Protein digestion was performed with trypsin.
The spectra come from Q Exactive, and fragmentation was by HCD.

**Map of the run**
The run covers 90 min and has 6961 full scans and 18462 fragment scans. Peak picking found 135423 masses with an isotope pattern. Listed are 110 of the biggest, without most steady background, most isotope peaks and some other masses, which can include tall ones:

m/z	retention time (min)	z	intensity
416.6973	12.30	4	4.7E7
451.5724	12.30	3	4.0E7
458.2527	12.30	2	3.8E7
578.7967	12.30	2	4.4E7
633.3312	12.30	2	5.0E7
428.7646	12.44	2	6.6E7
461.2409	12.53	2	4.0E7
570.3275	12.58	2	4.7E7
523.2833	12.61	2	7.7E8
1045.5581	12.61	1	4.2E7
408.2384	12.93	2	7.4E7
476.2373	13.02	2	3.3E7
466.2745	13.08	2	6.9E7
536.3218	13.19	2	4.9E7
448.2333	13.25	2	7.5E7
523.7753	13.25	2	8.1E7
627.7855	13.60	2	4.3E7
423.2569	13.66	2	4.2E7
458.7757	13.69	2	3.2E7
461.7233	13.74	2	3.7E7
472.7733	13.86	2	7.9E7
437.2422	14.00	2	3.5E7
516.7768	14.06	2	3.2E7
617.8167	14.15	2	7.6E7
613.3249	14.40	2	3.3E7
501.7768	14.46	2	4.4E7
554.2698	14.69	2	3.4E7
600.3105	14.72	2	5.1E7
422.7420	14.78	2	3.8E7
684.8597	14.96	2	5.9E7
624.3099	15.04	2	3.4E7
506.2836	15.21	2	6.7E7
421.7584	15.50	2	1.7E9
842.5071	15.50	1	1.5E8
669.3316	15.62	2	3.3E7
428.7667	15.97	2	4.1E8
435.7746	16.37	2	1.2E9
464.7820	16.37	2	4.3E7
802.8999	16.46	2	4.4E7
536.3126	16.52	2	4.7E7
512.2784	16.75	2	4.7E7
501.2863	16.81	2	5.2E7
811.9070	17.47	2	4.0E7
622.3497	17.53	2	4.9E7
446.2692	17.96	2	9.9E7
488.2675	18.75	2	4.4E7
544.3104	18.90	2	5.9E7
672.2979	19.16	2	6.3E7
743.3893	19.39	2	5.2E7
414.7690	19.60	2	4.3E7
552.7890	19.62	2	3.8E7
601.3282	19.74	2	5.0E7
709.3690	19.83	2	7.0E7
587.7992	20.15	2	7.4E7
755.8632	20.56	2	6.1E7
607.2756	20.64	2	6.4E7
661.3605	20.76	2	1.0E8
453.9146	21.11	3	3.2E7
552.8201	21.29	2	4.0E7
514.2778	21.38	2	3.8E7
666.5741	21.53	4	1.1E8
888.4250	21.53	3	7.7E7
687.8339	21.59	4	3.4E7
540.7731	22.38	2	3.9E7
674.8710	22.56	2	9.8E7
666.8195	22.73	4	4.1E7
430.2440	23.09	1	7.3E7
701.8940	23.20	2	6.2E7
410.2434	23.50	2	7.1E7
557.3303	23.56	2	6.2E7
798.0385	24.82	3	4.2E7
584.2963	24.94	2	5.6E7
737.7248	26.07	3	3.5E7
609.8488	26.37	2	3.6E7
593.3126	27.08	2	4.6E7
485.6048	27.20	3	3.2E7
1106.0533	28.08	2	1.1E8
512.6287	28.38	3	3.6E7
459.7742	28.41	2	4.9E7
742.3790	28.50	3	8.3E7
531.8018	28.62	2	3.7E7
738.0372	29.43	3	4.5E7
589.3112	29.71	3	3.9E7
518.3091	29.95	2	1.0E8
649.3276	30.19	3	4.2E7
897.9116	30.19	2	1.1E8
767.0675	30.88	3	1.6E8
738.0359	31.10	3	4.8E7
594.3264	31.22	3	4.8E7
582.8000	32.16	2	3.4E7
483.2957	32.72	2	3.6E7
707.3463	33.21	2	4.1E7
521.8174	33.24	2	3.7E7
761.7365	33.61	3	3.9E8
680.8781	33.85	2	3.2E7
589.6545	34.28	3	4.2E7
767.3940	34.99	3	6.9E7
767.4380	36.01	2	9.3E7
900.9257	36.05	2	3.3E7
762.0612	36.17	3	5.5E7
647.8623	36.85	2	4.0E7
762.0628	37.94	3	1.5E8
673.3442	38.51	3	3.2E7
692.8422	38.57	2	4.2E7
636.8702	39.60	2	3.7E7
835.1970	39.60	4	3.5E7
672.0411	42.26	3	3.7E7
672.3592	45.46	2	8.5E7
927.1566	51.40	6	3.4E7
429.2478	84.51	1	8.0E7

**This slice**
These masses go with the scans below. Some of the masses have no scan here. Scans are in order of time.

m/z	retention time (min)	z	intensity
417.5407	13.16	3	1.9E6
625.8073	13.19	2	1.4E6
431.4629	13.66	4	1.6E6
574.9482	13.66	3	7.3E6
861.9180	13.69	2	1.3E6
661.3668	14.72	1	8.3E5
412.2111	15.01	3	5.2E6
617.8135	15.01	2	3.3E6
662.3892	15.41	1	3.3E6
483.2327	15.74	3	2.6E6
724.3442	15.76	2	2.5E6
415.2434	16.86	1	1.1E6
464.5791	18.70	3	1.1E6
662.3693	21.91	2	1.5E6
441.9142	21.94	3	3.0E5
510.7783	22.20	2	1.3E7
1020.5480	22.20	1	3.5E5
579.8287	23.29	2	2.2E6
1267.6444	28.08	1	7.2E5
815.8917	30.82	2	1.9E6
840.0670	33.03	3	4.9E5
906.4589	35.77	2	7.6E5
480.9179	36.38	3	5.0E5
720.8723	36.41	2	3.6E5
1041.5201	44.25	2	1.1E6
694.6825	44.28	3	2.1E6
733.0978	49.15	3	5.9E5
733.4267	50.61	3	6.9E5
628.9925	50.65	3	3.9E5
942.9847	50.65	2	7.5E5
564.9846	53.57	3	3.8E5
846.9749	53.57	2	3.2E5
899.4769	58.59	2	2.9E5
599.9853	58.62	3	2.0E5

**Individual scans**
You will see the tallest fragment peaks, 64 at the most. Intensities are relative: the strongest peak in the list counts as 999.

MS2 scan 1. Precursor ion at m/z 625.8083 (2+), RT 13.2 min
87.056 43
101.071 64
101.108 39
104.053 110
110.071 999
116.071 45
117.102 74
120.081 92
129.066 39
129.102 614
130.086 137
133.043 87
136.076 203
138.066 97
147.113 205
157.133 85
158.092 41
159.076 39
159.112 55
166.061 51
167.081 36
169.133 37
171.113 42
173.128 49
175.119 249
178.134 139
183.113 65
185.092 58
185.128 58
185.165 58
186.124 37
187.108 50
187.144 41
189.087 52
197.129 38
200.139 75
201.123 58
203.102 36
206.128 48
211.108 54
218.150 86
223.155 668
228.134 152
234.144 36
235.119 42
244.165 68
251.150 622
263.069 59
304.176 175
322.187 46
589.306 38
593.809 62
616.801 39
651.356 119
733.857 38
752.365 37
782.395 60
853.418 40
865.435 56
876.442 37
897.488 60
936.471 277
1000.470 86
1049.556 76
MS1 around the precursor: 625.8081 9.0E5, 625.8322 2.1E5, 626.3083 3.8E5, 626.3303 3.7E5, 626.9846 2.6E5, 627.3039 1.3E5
Explained peaks: imm. H at 110.07, a2 at 223.16, b2 at 251.15, y8-CH4SO at 936.47, y1 at 175.12, b3-H2O at 304.18, y5 at 651.36, imm. M at 104.05, y8 at 1000.47, internal LA-CO at 157.13, y9-CH4SO at 1049.56, precursor-CH4SO++ at 593.81, y6 at 782.40, internal LA at 185.13, y7-CH4SO at 865.44, b3 at 322.19, internal PH at 235.12, y1-NH3 at 158.09, precursor-H2O++ at 616.80
Sequences that fit:
  HLAM[Oxidation]MPHLER - high

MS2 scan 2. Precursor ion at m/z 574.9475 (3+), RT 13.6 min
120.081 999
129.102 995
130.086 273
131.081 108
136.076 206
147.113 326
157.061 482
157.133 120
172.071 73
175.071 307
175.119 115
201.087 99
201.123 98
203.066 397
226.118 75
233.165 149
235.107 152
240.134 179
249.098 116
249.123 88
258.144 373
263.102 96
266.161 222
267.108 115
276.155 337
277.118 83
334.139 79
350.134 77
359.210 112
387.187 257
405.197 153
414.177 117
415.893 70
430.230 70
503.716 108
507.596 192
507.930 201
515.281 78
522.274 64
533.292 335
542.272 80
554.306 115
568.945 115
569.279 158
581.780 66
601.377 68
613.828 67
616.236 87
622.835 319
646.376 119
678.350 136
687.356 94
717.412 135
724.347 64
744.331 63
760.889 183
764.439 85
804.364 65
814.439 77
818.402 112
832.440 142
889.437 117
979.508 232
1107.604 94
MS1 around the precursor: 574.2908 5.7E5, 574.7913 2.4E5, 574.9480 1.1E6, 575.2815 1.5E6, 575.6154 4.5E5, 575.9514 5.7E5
Explained peaks: imm. F at 120.08, y1-H2O at 129.10, b2 at 203.07, y2-H2O at 258.14, y2 at 276.16, y4 at 533.29, y1 at 147.11, y10++ at 622.84, a2 at 175.07, y1-NH3 at 130.09, y3-H2O at 387.19, y8 at 979.51, internal HK at 266.16, y12+++ 13C at 507.93, y12+++ at 507.60, y12++ at 760.89, precursor-NH3+++ at 569.28, y3 at 405.20, internal DF-CO at 235.11, y7 at 832.44, y11-H2O++ at 678.35, y6 at 717.41, y5 at 646.38, internal FEH at 414.18, internal EH-H2O at 249.10, precursor-H2O+++ at 568.95, y9++ at 554.31, internal EH at 267.11, y13++ at 818.40, y6++ at 359.21, b8++ at 503.72, internal DF at 263.10, y11++ at 687.36, y9 at 1107.60, internal FE-CO at 249.12, b5 at 616.24, internal FE at 277.12, internal FEHK at 542.27, internal FDA at 334.14, y4-H2O at 515.28, b3 at 350.13, y10-H2O++ at 613.83, b12++ at 724.35, b6 at 744.33
Sequences that fit:
  SDFEHKFDAIKEEK - high

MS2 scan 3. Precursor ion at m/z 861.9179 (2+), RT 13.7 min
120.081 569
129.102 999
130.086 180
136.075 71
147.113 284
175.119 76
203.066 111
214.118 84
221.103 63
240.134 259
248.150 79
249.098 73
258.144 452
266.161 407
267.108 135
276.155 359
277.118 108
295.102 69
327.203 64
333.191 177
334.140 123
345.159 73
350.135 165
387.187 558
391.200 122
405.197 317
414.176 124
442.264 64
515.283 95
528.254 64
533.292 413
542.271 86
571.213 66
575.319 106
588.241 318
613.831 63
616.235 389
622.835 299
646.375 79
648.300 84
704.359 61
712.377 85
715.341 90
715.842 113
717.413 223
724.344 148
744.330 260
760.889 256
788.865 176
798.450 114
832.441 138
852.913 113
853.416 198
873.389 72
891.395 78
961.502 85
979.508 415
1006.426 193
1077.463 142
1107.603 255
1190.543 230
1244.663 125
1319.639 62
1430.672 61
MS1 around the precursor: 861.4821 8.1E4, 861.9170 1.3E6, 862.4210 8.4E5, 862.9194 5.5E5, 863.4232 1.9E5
The same neutral mass as scan 2, at another charge and at about the same time. Shared peaks include scan 2's y4, y5, y6, y7, y8, y9, y10++ and y12++.
Explained peaks: y1-H2O at 129.10, imm. F at 120.08, y3-H2O at 387.19, y2-H2O at 258.14, y8 at 979.51, y4 at 533.29, internal HK at 266.16, b5 at 616.24, y2 at 276.16, a5 at 588.24, y3 at 405.20, y10++ at 622.84, y1 at 147.11, b6 at 744.33, y12++ at 760.89, y9 at 1107.60, b10 at 1190.54, y6 at 717.41, precursor-H2O++ 13C at 853.42, b8 at 1006.43, y1-NH3 at 130.09, b13++ at 788.87, b3 at 350.14, b12++ at 724.34, b9 at 1077.46, y7 at 832.44, internal EH at 267.11, y10 at 1244.66, internal FEH at 414.18, internal FDA at 334.14, internal KFD at 391.20, b12-H2O++ 13C at 715.84, precursor-H2O++ at 852.91, b2 at 203.07, internal FE at 277.12, y4-H2O at 515.28, b12-H2O++ at 715.34, internal FEHK at 542.27, y8-H2O at 961.50, y5 at 646.38, b7 at 891.40, internal EH-H2O at 249.10, b7-H2O at 873.39, internal HKFD at 528.25, internal AIKE at 442.26, y10-H2O++ at 613.83
Sequences that fit:
  SDFEHKFDAIKEEK - very high

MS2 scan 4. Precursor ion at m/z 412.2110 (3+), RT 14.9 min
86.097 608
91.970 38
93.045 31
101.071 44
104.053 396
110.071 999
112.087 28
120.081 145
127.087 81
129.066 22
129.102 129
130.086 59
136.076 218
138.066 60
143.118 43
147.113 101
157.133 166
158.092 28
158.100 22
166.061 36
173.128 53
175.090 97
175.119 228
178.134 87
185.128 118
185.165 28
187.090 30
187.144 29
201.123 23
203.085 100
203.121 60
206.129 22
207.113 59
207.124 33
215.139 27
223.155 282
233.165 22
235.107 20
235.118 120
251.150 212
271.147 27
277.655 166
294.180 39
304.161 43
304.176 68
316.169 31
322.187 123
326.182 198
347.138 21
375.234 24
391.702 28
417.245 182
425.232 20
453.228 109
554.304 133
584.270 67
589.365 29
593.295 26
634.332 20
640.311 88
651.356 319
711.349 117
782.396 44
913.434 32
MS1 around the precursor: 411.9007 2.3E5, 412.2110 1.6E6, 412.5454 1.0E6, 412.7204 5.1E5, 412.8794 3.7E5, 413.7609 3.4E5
Compared with scan 1, this peptide measures about 15.99 Da lighter. The peaks in common include that scan's b2, b3, y1, y5 and y6.
Explained peaks: imm. H at 110.07, imm. L/I at 86.10, imm. M at 104.05, y5 at 651.36, a2 at 223.16, y1 at 175.12, b2 at 251.15, y5++ at 326.18, y3 at 417.25, internal LA-CO at 157.13, y4++ at 277.66, y4 at 554.30, b3 at 322.19, internal PH at 235.12, internal LA at 185.13, b4 at 453.23, internal AM at 203.09, internal AM-CO at 175.09, b3-H2O at 304.18, b5 at 584.27, y6 at 782.40, y2 at 304.16, internal PH-CO at 207.12, y7 at 913.43, internal LAM at 316.17, imm. R-NH3 at 112.09, y6++ at 391.70, y1-NH3 at 158.09, y5-NH3 at 634.33, a4 at 425.23
Sequences that fit:
  HLAMMPHLER - very high

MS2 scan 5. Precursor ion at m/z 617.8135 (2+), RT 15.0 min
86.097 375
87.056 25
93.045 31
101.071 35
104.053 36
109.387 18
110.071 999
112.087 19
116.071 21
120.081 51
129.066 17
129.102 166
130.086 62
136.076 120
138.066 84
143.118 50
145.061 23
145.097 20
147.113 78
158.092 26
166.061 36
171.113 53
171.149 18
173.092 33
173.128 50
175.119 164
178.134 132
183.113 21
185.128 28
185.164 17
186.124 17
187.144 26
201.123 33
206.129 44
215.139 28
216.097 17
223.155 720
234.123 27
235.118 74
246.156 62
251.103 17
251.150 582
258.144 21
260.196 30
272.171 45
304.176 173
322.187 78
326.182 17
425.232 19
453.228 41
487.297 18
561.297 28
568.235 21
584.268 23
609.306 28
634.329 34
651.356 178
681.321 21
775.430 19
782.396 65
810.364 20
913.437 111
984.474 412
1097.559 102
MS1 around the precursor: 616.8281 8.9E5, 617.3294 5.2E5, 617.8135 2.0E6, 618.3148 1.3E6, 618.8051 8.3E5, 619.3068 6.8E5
Same neutral mass as scan 4, at another charge and at about the same time. Recurring here: that scan's b3, b4, b5, y1, y5, y5++, y6 and y7.
Explained peaks: imm. H at 110.07, a2 at 223.16, b2 at 251.15, y8 at 984.47, imm. L/I at 86.10, y5 at 651.36, b3-H2O at 304.18, y1 at 175.12, y7 at 913.44, y9 at 1097.56, b3 at 322.19, internal PH at 235.12, y6 at 782.40, b4 at 453.23, imm. M at 104.05, y5-NH3 at 634.33, internal LA at 185.13, y1-NH3 at 158.09, b5 at 584.27, b6 at 681.32, a4 at 425.23, imm. R-NH3 at 112.09, y5++ at 326.18
Sequences that fit:
  HLAMMPHLER - very high

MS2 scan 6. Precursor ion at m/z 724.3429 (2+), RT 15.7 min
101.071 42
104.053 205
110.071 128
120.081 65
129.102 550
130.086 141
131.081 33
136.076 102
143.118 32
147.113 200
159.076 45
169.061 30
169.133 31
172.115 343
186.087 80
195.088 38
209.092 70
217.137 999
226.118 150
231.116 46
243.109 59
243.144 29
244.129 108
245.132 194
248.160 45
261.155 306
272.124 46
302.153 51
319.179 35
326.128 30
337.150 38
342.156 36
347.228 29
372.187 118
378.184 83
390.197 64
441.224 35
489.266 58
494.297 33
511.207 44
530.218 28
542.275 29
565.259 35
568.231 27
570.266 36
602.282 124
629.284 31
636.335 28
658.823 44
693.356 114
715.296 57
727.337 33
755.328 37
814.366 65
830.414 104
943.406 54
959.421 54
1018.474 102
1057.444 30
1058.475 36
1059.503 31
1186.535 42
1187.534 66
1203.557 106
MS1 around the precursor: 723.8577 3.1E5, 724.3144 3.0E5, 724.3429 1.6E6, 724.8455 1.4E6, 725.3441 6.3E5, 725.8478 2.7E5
Explained peaks: a2 at 217.14, y1-H2O at 129.10, y2 at 261.16, imm. M at 104.05, y1 at 147.11, b2 at 245.13, y1-NH3 at 130.09, imm. H at 110.07, y11++ at 602.28, y3-H2O at 372.19, y6 at 693.36, y2-NH3 at 244.13, y11 at 1203.56, y7 at 830.41, y9 at 1018.47, internal GQ at 186.09, b11 at 1187.53, imm. F at 120.08, y3 at 390.20, internal GQG at 243.11, y4 at 489.27, b9 at 959.42, b3 at 302.15, y12++ at 658.82, imm. Q at 101.07, y11-NH3 at 1186.54, internal HG at 195.09, b7 at 755.33, internal HGF at 342.16, y10-NH3++ at 565.26, internal HGFV at 441.22, a7 at 727.34, internal GMH at 326.13, y2-H2O at 243.14, y5 at 636.34
Sequences that fit:
  MIGQGMHGFVENK - very high

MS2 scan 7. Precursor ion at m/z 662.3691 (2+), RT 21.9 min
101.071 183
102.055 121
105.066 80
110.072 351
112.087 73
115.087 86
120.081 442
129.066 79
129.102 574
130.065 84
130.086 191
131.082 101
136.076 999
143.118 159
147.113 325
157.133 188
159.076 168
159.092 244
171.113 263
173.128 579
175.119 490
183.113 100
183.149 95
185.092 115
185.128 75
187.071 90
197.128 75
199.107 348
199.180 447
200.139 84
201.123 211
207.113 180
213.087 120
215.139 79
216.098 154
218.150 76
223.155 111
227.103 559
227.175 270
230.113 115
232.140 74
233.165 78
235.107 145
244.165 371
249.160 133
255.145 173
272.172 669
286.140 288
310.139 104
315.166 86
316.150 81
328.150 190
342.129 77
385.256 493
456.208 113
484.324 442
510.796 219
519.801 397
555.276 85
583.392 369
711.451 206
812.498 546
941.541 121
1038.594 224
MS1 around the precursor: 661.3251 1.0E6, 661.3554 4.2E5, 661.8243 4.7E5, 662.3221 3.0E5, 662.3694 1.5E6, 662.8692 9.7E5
Explained peaks: y2 at 272.17, y7 at 812.50, y3 at 385.26, y1 at 175.12, y4 at 484.32, y9++ at 519.80, y5 at 583.39, b3 at 286.14, b2 at 171.11, y9 at 1038.59, y9-H2O++ at 510.80, y6 at 711.45, internal PET at 328.15, imm. Q at 101.07, y2-NH3 at 255.15, a2 at 143.12, imm. E at 102.06, y8 at 941.54, internal PETQ at 456.21, internal PET-H2O at 310.14, internal PETQV at 555.28, internal DPE at 342.13, imm. R-NH3 at 112.09
Sequences that fit:
  LGDPETQVVLPR - very high

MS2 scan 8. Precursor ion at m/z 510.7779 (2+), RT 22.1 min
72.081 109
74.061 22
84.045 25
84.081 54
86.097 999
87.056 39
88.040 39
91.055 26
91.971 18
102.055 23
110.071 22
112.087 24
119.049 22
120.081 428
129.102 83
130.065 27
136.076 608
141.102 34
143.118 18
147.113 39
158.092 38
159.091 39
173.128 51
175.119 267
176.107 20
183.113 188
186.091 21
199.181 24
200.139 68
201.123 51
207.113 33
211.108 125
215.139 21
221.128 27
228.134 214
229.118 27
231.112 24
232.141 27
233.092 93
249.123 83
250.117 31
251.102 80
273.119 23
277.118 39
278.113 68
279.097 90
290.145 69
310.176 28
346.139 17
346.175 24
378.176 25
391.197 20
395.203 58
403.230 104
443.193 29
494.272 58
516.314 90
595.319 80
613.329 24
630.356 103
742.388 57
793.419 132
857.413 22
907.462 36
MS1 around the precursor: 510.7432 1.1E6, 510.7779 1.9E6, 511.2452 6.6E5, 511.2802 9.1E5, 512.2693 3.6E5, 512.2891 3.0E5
Explained peaks: imm. L/I at 86.10, imm. Y at 136.08, y1 at 175.12, b2 at 228.13, y6 at 793.42, b2-NH3 at 211.11, y3 at 403.23, y5 at 630.36, y4 at 516.31, y2 at 290.15, a2 at 200.14, internal NY at 278.11, internal LD-CO at 201.12, imm. D at 88.04, imm. N at 87.06, y1-NH3 at 158.09, y7 at 907.46, internal NY-CO at 250.12, internal LD at 229.12, imm. R-NH3 at 112.09, y5-NH3 at 613.33, y2-NH3 at 273.12, b3 at 391.20
Sequences that fit:
  LNYNLLDR - very high
Likely co-fragmented peptide: YDFTVYGR [z=2] - y2 at 232.14, b2 at 279.10, y3 at 395.20, y4 at 494.27, y5 at 595.32, y6 at 742.39, y7 at 857.41

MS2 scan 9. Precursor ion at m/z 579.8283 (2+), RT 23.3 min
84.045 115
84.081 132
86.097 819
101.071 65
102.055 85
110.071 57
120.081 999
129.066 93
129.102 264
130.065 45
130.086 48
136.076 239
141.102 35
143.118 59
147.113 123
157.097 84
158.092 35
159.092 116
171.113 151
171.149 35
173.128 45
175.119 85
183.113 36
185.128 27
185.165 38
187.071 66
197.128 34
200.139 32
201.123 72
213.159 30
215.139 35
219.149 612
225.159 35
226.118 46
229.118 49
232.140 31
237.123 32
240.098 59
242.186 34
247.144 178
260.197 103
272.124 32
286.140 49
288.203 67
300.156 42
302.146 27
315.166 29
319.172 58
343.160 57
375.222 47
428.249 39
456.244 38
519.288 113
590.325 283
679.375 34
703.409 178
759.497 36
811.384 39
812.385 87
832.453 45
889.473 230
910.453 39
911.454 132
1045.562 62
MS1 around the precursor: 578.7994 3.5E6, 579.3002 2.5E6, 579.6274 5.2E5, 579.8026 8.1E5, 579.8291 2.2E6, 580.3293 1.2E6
Explained peaks: imm. L/I at 86.10, y6 at 590.33, y9 at 889.47, y7 at 703.41, b2 at 171.11, imm. E-H2O at 84.05, y5 at 519.29, imm. E at 102.06, y1 at 175.12, y11 at 1045.56, a2 at 143.12, y3 at 319.17, internal GVGE at 343.16, internal VGE at 286.14, y8 at 832.45, internal GEI at 300.16, a5 at 428.25, b5 at 456.24, y1-NH3 at 158.09, a3 at 242.19, y2 at 232.14, y3-NH3 at 302.15
Sequences that fit:
  IGVGEIASISGR - low
  LGVGEIASLSGR - low
Leucine and isoleucine cannot be told apart here.

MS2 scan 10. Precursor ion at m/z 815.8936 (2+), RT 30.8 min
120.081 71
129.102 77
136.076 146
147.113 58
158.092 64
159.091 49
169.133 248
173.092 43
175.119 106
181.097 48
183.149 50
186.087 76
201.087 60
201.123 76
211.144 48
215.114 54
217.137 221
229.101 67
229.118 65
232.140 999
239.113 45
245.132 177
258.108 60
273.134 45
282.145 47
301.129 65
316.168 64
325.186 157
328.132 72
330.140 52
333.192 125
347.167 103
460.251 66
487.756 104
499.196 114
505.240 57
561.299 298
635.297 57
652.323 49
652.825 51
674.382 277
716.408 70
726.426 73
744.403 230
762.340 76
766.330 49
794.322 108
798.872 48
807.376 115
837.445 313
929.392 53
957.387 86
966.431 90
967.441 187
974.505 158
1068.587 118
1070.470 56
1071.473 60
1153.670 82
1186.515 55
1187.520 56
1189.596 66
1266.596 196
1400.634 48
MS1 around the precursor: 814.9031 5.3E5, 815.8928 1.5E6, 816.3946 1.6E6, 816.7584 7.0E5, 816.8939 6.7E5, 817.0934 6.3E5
Explained peaks: y2 at 232.14, y7 at 837.45, y5 at 561.30, y6 at 674.38, b12-H2O at 1266.60, y8 at 974.51, imm. Y at 136.08, precursor-NH3++ at 807.38, b5 at 499.20, b8 at 794.32, y1 at 175.12, y8++ at 487.76, y3 at 347.17, b9 at 957.39, internal LD-CO at 201.12, internal AN at 186.09, b3 at 328.13, a2 at 229.10, y11 at 1189.60, y4 at 460.25, internal LD at 229.12, internal HY at 301.13, y1-NH3 at 158.09, b10 13C at 1071.47, b10 at 1070.47, y2-NH3 at 215.11, a9 at 929.39, y3-NH3 at 330.14, y12++ 13C at 652.83, a8 at 766.33, y12++ at 652.32, internal HY-CO at 273.13, internal TH at 239.11
Sequences that fit:
  C[Pyro-carbamidomethyl]LANGGTHYITLDGR - moderate

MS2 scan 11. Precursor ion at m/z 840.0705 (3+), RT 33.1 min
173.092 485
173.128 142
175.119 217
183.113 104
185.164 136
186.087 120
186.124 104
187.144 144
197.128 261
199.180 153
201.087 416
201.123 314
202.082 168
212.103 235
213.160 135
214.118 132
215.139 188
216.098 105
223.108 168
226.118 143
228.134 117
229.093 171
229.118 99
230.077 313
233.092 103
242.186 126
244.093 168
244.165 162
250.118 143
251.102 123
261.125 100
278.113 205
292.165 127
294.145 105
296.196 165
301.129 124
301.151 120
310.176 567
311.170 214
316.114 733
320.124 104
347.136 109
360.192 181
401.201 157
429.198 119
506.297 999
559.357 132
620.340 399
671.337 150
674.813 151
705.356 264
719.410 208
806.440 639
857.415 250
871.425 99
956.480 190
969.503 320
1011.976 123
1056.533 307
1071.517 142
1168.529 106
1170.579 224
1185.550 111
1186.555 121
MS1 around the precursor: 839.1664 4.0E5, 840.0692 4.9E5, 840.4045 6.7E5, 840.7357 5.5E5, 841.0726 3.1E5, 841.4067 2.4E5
Explained peaks: y4 at 506.30, b3 at 316.11, y7 at 806.44, y2 at 310.18, a2 at 173.09, b2 at 201.09, y5 at 620.34, y8 at 969.50, internal DL-CO at 201.12, internal DN at 230.08, y9 at 1056.53, internal PV at 197.13, b7 at 857.42, internal NP at 212.10, y10 at 1170.58, internal VNP at 311.17, y6 at 719.41, internal NY at 278.11, b8 at 956.48, internal PVY at 360.19, internal SY-CO at 223.11, internal NS at 202.08, a4 at 401.20, b11++ at 674.81, b6 at 671.34, internal NY-CO at 250.12, b9 at 1071.52, internal VN at 214.12, y2-H2O at 292.17, internal LK at 242.19, internal NW at 301.13, internal SY at 251.10, b20++ at 1186.56, internal SVN at 301.15, b4 at 429.20, b10 at 1185.55, b10-NH3 at 1168.53, internal VN-CO at 186.12, internal SY-H2O at 233.09, internal DL at 229.12
Sequences that fit:
  AEDLKNWVDNYNSYSVNPVYK - very high

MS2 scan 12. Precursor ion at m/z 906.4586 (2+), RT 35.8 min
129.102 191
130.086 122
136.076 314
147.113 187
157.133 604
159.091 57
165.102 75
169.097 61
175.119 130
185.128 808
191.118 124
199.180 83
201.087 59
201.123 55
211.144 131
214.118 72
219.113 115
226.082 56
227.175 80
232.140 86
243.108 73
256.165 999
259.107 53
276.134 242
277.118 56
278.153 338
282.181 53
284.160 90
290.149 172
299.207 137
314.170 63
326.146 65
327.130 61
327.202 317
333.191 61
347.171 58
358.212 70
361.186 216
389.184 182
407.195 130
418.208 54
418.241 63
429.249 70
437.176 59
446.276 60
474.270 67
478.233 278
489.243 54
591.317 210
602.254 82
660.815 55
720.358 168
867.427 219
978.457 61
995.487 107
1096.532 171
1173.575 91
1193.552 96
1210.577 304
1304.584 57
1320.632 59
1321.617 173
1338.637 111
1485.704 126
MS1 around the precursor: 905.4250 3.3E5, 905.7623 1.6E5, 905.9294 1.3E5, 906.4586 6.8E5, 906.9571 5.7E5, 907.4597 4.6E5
Explained peaks: b3 at 256.17, b2 at 185.13, a2 at 157.13, y2 at 278.15, b4 at 327.20, y10 at 1210.58, y4 at 478.23, internal FQ at 276.13, y7 at 867.43, y5 at 591.32, y1-H2O at 129.10, y1 at 147.11, y3-H2O at 389.18, y11-NH3 at 1321.62, internal AAF at 290.15, y9 at 1096.53, y6 at 720.36, a4 at 299.21, y3 at 407.20, y12 at 1485.70, internal AF-CO at 191.12, y1-NH3 at 130.09, internal AF at 219.11, y11 at 1338.64, y8 at 995.49, y10-NH3 at 1193.55, internal QN at 243.11, b5 at 474.27, internal ELA at 314.17, y8-NH3 at 978.46, a5 at 446.28, y11-H2O at 1320.63, internal AE at 201.09, internal AFQ at 347.17, internal FE at 277.12, y11-H2O++ at 660.82, internal AAFQ at 418.21, y8-H2O++ at 489.24, internal FE-H2O at 259.11
Sequences that fit:
  AIAAFQNTQFELAEMK - very high

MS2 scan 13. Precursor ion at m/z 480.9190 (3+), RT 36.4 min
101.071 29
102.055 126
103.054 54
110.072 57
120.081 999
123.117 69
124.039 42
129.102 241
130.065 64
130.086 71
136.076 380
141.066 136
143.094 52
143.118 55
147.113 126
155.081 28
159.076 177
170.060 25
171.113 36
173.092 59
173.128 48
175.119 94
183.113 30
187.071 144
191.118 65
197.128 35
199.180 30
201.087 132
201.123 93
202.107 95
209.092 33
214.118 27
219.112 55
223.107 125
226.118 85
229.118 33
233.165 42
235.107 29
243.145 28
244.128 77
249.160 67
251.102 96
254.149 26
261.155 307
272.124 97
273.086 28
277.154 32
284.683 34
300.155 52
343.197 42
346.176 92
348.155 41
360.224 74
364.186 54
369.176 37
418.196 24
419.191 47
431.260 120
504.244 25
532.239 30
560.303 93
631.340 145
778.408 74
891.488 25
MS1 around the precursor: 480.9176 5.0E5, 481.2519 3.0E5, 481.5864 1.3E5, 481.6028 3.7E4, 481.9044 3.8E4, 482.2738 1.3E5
Explained peaks: imm. F at 120.08, imm. Y at 136.08, y2 at 261.16, y1-H2O at 129.10, a2 at 159.08, y6 at 631.34, b2 at 187.07, internal AE at 201.09, imm. E at 102.06, y1 at 147.11, internal SY-CO at 223.11, y4 at 431.26, internal AEA at 272.12, internal SY at 251.10, internal IS at 201.12, y5 at 560.30, internal ISY-H2O at 346.18, y2-NH3 at 244.13, y3 at 360.22, y7 at 778.41, y1-NH3 at 130.09, internal YL-CO at 249.16, internal FA-CO at 191.12, internal AE-CO at 173.09, internal AV-CO at 143.12, internal FA at 219.11, internal ISY at 364.19, b3 at 300.16, internal IS-CO at 173.13, internal FAEA at 419.19, y3-NH3 at 343.20, internal FAE at 348.16, b4-H2O at 369.18, internal AV at 171.11, internal YL at 277.15, internal IS-H2O at 183.11, b5-H2O at 532.24, y2-H2O at 243.15, internal VN at 214.12, y8 at 891.49
Sequences that fit:
  GEISYLFAEAVNK - very high

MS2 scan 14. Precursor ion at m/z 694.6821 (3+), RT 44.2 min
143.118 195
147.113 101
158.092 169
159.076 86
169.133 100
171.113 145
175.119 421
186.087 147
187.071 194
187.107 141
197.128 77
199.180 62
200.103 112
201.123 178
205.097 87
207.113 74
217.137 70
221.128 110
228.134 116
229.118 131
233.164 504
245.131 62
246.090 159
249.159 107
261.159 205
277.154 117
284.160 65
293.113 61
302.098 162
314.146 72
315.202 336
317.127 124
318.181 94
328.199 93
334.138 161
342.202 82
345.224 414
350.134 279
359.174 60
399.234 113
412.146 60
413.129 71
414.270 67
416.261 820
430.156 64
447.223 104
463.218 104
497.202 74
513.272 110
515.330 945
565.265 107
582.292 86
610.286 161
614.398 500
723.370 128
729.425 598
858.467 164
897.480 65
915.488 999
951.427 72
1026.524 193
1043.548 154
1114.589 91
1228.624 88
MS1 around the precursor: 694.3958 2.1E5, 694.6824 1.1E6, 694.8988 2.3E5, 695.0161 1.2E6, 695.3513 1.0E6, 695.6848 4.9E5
Explained peaks: y9 at 915.49, y5 at 515.33, y4 at 416.26, y7 at 729.43, a2 at 233.16, y6 at 614.40, y1 at 175.12, y3 at 345.22, internal GEY at 350.13, b2 at 261.16, internal VA-CO at 143.12, internal GE at 187.07, y10-NH3 at 1026.52, y1-NH3 at 158.09, y8 at 858.47, internal GED at 302.10, internal FGE at 334.14, b5 at 610.29, internal MN at 246.09, y10 at 1043.55, internal NA at 186.09, internal VA at 171.11, b6 at 723.37, internal MNA at 317.13, internal YL at 277.15, internal VAG at 228.13, y4-NH3 at 399.23, internal AQ at 200.10, y10-H2O++ at 513.27, internal YL-CO at 249.16, internal GEYL at 463.22, b4 at 447.22, b3 at 318.18, y3-NH3 at 328.20, y11 at 1114.59, y12 at 1228.62, internal FG at 205.10, internal GE-CO at 159.08, a5 at 582.29, internal FGEY at 497.20, internal NAQ at 314.15, b8-NH3 at 951.43, internal LM-CO at 217.14, y9-H2O at 897.48, internal QGED at 430.16, internal LM at 245.13, internal EY at 293.11, internal LMN at 359.17
Sequences that fit:
  LFGEYLMNAQGEDVVAGIR - very high

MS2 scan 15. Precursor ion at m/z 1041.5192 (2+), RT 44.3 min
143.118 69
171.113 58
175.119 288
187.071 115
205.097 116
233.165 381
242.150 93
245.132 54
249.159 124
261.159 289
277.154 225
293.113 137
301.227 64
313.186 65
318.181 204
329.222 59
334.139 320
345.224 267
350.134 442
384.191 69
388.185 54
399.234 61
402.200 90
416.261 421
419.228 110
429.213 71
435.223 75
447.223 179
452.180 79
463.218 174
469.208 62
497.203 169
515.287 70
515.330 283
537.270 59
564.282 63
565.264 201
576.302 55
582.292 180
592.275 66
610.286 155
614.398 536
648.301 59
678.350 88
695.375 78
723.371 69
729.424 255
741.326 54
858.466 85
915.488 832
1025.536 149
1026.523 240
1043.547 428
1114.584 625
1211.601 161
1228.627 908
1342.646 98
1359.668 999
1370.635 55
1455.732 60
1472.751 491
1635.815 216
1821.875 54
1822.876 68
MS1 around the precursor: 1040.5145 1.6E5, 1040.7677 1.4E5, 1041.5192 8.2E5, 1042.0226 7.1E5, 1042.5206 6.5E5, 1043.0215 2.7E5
The same neutral mass as scan 14, at another charge and at about the same time. The peaks in common include scan 14's y5, y6, y7, y8, y9, y10, y11 and y12.
Explained peaks: y13 at 1359.67, y12 at 1228.63, y9 at 915.49, y11 at 1114.58, y6 at 614.40, y14 at 1472.75, internal GEY at 350.13, y10 at 1043.55, y4 at 416.26, a2 at 233.17, internal FGE at 334.14, b2 at 261.16, y1 at 175.12, y5 at 515.33, y3 at 345.22, y7 at 729.42, y10-NH3 at 1026.52, internal YL at 277.15, y15 at 1635.82, b3 at 318.18, a5 at 582.29, b4 at 447.22, internal GEYL at 463.22, internal FGEY at 497.20, y12-NH3 at 1211.60, b5 at 610.29, y10-H2O at 1025.54, internal EY at 293.11, internal YL-CO at 249.16, internal FG at 205.10, internal GE at 187.07, a4 at 419.23, y13-NH3 at 1342.65, internal AGI at 242.15, y8 at 858.47, a6 at 695.38, b4-H2O at 429.21, internal VA-CO at 143.12, b6 at 723.37, y17 13C at 1822.88, b5-H2O at 592.28, y4-NH3 at 399.23, y14-NH3 at 1455.73, internal VA at 171.11, internal LM at 245.13, y17 at 1821.88
Sequences that fit:
  LFGEYLMNAQGEDVVAGIR - very high

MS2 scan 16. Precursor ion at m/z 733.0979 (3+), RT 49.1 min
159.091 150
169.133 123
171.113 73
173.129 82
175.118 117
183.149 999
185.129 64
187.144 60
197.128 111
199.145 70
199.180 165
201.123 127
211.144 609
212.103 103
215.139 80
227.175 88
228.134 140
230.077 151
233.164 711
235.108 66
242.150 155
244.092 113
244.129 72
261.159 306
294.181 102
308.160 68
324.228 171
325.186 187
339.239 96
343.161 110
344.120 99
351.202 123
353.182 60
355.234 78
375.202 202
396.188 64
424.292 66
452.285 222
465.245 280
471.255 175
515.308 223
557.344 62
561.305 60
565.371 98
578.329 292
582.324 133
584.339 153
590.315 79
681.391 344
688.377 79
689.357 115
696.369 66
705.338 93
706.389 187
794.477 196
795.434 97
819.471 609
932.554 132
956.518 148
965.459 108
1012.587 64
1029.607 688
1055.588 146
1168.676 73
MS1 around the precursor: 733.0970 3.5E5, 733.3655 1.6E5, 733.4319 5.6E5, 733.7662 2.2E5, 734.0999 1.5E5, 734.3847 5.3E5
Explained peaks: internal PI-CO at 183.15, a2 at 233.16, y9 at 1029.61, internal PI at 211.14, y7 at 819.47, b13-NH3++ at 681.39, b2 at 261.16, y5 at 578.33, y4 at 465.25, y9++ at 515.31, internal PILQ at 452.29, b3 at 375.20, y6 at 706.39, internal INP at 325.19, internal LPI at 324.23, internal IL-CO at 199.18, internal LQ at 242.15, b9 at 956.52, b10 at 1055.59, internal IN at 228.13, internal PIKDGA at 582.32, y8 at 932.55, y3 at 351.20, y6-NH3 at 689.36, internal DGA at 244.09, internal DGAV at 343.16, internal NP at 212.10, y2 at 294.18, internal PILQI at 565.37, internal PIK at 339.24, internal IL at 227.18, internal ILQ at 355.23, b11 at 1168.68, internal AV at 171.11, internal KD at 244.13, y9-NH3 at 1012.59, y5-NH3 at 561.31
Sequences that fit:
  FINPIKDGAVLPILQINGFK - very high

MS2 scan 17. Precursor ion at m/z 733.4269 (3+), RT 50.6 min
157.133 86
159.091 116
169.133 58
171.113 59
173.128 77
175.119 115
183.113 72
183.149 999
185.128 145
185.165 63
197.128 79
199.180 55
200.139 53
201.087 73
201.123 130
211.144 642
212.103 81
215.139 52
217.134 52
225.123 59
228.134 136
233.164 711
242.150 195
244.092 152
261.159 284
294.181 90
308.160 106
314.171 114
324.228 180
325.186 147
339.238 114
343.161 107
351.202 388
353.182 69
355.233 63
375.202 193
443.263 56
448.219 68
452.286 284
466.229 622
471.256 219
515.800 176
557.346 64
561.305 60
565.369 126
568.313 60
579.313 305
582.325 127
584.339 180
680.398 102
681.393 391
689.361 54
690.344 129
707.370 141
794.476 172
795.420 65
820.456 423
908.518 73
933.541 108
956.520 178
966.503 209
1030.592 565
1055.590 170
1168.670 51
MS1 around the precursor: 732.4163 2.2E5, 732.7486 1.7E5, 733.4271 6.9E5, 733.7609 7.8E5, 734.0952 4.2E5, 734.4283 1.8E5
Relative to scan 16, this peptide measures about 0.99 Da heavier. The peaks in common include scan 16's b2, b3, b9, b10, b11, y2 and y3. Shifted by that mass: that scan's y4 to 466.23, y5 to 579.31, y6 to 707.37, y7 to 820.46, y8 to 933.54.
Explained peaks: internal PI-CO at 183.15, a2 at 233.16, internal PI at 211.14, y4 at 466.23, y9 at 1030.59, y7 at 820.46, b13-NH3++ at 681.39, y3 at 351.20, y5 at 579.31, b2 at 261.16, internal PILQ at 452.29, internal LQ at 242.15, b3 at 375.20, internal LPI at 324.23, b9 at 956.52, y9++ at 515.80, b10 at 1055.59, internal DGA at 244.09, internal INP at 325.19, y6 at 707.37, internal IN at 228.13, y6-NH3 at 690.34, internal PIKDGA at 582.33, internal PILQI at 565.37, internal PIK at 339.24, y8 at 933.54, internal DGAV at 343.16, internal PILQIN[Deamidated] at 680.40, y2 at 294.18, internal NP at 212.10, y4-H2O at 448.22, internal ILQ at 355.23, b5-NH3 at 568.31, internal AV at 171.11, internal IN-CO at 200.14, b11 at 1168.67
Sequences that fit:
  FINPIKDGAVLPILQIN[Deamidated]GFK - very high

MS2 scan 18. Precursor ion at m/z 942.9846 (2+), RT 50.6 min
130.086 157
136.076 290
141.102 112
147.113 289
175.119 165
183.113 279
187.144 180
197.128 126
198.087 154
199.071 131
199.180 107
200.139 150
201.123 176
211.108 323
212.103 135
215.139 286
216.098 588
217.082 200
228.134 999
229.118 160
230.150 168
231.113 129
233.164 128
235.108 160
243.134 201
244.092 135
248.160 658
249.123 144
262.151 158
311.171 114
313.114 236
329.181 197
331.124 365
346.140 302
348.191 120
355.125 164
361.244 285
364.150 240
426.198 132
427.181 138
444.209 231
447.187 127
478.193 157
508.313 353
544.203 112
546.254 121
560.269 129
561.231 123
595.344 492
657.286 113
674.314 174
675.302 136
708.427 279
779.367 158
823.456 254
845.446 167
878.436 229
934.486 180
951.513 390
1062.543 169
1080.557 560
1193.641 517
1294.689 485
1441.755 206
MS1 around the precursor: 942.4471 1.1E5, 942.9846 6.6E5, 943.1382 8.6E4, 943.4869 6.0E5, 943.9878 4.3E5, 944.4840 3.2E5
Explained peaks: b2 at 228.13, y2 at 248.16, internal NT at 216.10, y9 at 1080.56, y10 at 1193.64, y5 at 595.34, y11 at 1294.69, y8 at 951.51, internal NTD at 331.12, y4 at 508.31, b2-NH3 at 211.11, internal TDF-H2O at 346.14, y1 at 147.11, internal TL at 215.14, y3 at 361.24, y6 at 708.43, internal LS-H2O at 183.11, y7 at 823.46, internal TDF at 364.15, internal NTD-H2O at 313.11, b4 at 444.21, y12 at 1441.76, internal LE at 243.13, internal TD at 217.08, b3 at 329.18, internal TL-CO at 187.14, internal LS at 201.12, b6-H2O at 674.31, y9-H2O at 1062.54, y2-H2O at 230.15, internal SF at 235.11, internal DL at 229.12, y1-NH3 at 130.09, internal NTDF at 478.19, internal NT-H2O at 198.09, a2 at 200.14, internal FT at 249.12, b4-NH3 at 427.18, b6-NH3 at 675.30, internal QD at 244.09, b4-H2O at 426.20, internal TD-H2O at 199.07, internal FT-H2O at 231.11, internal TL-H2O at 197.13, internal LSF at 348.19, b3-H2O at 311.17
Sequences that fit:
  INTDFTLEQDLSFITK - very high

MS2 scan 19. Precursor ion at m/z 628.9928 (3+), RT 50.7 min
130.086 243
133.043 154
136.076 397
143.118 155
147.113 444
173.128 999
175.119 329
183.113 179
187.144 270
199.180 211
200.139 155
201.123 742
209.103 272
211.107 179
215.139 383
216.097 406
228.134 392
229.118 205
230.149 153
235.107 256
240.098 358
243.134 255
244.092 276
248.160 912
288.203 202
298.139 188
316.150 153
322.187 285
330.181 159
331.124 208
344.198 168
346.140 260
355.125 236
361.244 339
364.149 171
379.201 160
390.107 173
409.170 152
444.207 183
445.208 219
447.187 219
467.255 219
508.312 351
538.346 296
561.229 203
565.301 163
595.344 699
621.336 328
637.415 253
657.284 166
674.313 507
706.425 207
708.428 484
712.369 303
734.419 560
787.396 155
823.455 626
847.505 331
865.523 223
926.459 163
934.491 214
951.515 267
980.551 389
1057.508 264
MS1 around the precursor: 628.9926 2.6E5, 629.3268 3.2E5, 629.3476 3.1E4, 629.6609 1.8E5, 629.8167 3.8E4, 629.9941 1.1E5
Same neutral mass as scan 18, at another charge and at about the same time. Shared peaks include that scan's y1, y2, y3, y4, y5, y6, y7 and y8.
Explained peaks: y2 at 248.16, y5 at 595.34, y7 at 823.46, b6-H2O at 674.31, y6 at 708.43, y1 at 147.11, b2 at 228.13, y4 at 508.31, y3 at 361.24, y12-H2O++ at 712.37, y8 at 951.52, internal TDF-H2O at 346.14, y1-NH3 at 130.09, y8-H2O++ at 467.26, y8-NH3 at 934.49, internal NTD at 331.12, internal DLS-H2O at 298.14, b4 at 444.21, b2-NH3 at 211.11, internal TDF at 364.15, a2 at 200.14, b7-H2O at 787.40, y2-H2O at 230.15, internal DLS at 316.15
Sequences that fit:
  INTDFTLEQDLSFITK - very high

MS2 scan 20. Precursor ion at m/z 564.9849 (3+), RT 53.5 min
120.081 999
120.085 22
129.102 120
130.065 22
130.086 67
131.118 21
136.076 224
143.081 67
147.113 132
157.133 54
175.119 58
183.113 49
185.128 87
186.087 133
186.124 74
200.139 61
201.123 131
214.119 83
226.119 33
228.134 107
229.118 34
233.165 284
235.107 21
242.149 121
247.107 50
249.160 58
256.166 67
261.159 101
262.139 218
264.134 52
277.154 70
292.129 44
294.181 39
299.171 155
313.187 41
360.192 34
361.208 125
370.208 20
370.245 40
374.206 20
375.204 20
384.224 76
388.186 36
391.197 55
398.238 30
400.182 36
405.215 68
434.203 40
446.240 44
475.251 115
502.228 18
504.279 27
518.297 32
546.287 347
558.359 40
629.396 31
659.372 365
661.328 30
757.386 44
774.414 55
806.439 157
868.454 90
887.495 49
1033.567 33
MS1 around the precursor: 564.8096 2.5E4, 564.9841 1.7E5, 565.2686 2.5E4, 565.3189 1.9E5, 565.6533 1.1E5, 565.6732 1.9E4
Explained peaks: imm. F at 120.08, y6 at 659.37, y5 at 546.29, internal LF-CO at 233.17, imm. Y at 136.08, y2 at 262.14, y7 at 806.44, internal LAN at 299.17, internal AN at 186.09, y1 at 147.11, y3 at 361.21, internal IQ at 242.15, y1-H2O at 129.10, y4 at 475.25, internal IN at 228.13, internal LF at 261.16, internal AI at 185.13, internal NV at 214.12, b4 at 384.22, internal NV-CO at 186.12, internal YI at 277.15, internal IQY at 405.22, b2 at 143.08, y1-NH3 at 130.09, b3 at 256.17, internal IN-CO at 200.14, internal YI-CO at 249.16, internal YIN at 391.20, b7 at 774.41, internal AI-CO at 157.13, internal QY-CO at 264.13, b8 at 887.50, internal FLAN at 446.24, internal QY at 292.13, b7-NH3 at 757.39, internal AIQ at 313.19, internal ANVD at 400.18, y9 at 1033.57, internal IQYI at 518.30, internal LANV at 398.24, internal YINL at 504.28, internal NLF at 375.20
Sequences that fit:
  AAIQYINLFLANVDK - very high

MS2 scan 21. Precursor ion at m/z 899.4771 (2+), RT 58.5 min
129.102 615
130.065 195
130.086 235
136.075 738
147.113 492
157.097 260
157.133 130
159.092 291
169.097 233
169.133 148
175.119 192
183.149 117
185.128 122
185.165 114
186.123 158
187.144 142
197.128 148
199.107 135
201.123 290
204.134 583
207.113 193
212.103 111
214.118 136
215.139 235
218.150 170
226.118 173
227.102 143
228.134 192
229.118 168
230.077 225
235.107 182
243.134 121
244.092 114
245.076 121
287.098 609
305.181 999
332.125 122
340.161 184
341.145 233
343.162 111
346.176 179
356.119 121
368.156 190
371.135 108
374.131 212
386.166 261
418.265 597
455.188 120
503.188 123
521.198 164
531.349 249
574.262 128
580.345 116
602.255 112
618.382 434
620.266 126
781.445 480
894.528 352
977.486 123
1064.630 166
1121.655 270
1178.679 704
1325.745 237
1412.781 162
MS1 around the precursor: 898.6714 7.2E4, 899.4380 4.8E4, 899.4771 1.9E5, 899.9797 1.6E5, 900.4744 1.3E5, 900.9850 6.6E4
Explained peaks: y3 at 305.18, imm. Y at 136.08, y12 at 1178.68, a2 at 129.10, internal GGGD at 287.10, y4 at 418.27, y2 at 204.13, y1 at 147.11, y7 at 781.45, y6 at 618.38, y8 at 894.53, internal SL at 201.12, y11 at 1121.66, b5 at 386.17, b2 at 157.10, y5 at 531.35, y13 at 1325.75, internal LT at 215.14, y1-NH3 at 130.09, internal GGD at 230.08, internal SF-CO at 207.11, internal GGL at 228.13, b5-H2O at 368.16, internal SF at 235.11, y10 at 1064.63, y14 at 1412.78, a3 at 186.12, internal LT-H2O at 197.13, internal LT-CO at 187.14, b3 at 214.12, b7 at 620.27, b6-H2O at 455.19, b7-H2O at 602.26
Sequences that fit:
  VGGGDSFGGGLIYSLLTGK - very high

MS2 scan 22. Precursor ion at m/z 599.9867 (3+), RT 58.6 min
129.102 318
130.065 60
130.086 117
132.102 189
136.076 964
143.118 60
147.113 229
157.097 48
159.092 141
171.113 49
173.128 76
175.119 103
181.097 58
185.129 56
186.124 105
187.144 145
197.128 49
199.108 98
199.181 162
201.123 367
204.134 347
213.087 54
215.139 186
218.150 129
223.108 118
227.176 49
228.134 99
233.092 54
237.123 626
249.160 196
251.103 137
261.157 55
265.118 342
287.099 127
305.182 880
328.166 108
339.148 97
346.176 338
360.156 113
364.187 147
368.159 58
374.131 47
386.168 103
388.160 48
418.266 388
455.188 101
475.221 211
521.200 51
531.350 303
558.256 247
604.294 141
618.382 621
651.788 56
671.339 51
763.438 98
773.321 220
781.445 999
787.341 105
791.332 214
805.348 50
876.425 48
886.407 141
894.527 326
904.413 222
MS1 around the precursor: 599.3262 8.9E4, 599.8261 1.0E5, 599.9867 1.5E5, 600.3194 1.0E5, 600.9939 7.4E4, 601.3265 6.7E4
Same neutral mass as scan 21, in a different charge state and at about the same time. The peaks in common include that scan's y1, y2, y3, y4, y5, y6, y7 and y8.
Explained peaks: y7 at 781.45, imm. Y at 136.08, y3 at 305.18, y6 at 618.38, y4 at 418.27, y4-NH3++ at 201.12, y2 at 204.13, internal IYS-H2O at 346.18, y8 at 894.53, a2 at 129.10, y5 at 531.35, y1 at 147.11, b11 at 904.41, b10-H2O at 773.32, b10 at 791.33, internal LT at 215.14, internal LI-CO at 199.18, internal IYS at 364.19, internal LT-CO at 187.14, b11-H2O at 886.41, internal YS at 251.10, internal GGGD at 287.10, internal YS-CO at 223.11, y1-NH3 at 130.09, a3 at 186.12, b5 at 386.17, b6-H2O at 455.19, internal GGL at 228.13, y7-H2O at 763.44, internal GL-CO at 143.12, b5-H2O at 368.16, internal YS-H2O at 233.09, internal GL at 171.11, internal LI at 227.18, internal LT-H2O at 197.13, b2 at 157.10, a11 at 876.43
Sequences that fit:
  VGGGDSFGGGLIYSLLTGK - very high

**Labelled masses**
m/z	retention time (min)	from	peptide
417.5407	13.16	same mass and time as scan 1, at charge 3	HLAM[Oxidation]MPHLER
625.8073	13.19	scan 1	HLAM[Oxidation]MPHLER
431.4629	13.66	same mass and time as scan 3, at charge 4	SDFEHKFDAIKEEK
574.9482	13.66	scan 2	SDFEHKFDAIKEEK
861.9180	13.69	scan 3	SDFEHKFDAIKEEK
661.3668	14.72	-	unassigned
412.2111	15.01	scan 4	HLAMMPHLER
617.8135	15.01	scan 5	HLAMMPHLER
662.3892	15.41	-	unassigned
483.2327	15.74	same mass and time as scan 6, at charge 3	MIGQGMHGFVENK
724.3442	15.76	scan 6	MIGQGMHGFVENK
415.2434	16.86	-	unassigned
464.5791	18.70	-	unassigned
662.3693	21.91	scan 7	LGDPETQVVLPR
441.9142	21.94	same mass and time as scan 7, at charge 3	LGDPETQVVLPR
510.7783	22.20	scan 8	LNYNLLDR
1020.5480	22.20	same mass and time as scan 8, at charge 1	LNYNLLDR
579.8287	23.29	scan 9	IGVGEIASISGR (I or L uncertain)
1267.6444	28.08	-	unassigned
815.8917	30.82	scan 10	C[Pyro-carbamidomethyl]LANGGTHYITLDGR (uncertain)
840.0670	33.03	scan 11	AEDLKNWVDNYNSYSVNPVYK
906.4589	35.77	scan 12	AIAAFQNTQFELAEMK
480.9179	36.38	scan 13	GEISYLFAEAVNK
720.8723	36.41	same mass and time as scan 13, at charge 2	GEISYLFAEAVNK
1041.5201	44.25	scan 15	LFGEYLMNAQGEDVVAGIR
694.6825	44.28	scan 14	LFGEYLMNAQGEDVVAGIR
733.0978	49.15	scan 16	FINPIKDGAVLPILQINGFK
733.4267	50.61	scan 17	FINPIKDGAVLPILQIN[Deamidated]GFK
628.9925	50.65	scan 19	INTDFTLEQDLSFITK
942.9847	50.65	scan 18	INTDFTLEQDLSFITK
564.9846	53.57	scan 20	AAIQYINLFLANVDK
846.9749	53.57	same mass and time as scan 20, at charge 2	AAIQYINLFLANVDK
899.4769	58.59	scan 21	VGGGDSFGGGLIYSLLTGK
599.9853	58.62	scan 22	VGGGDSFGGGLIYSLLTGK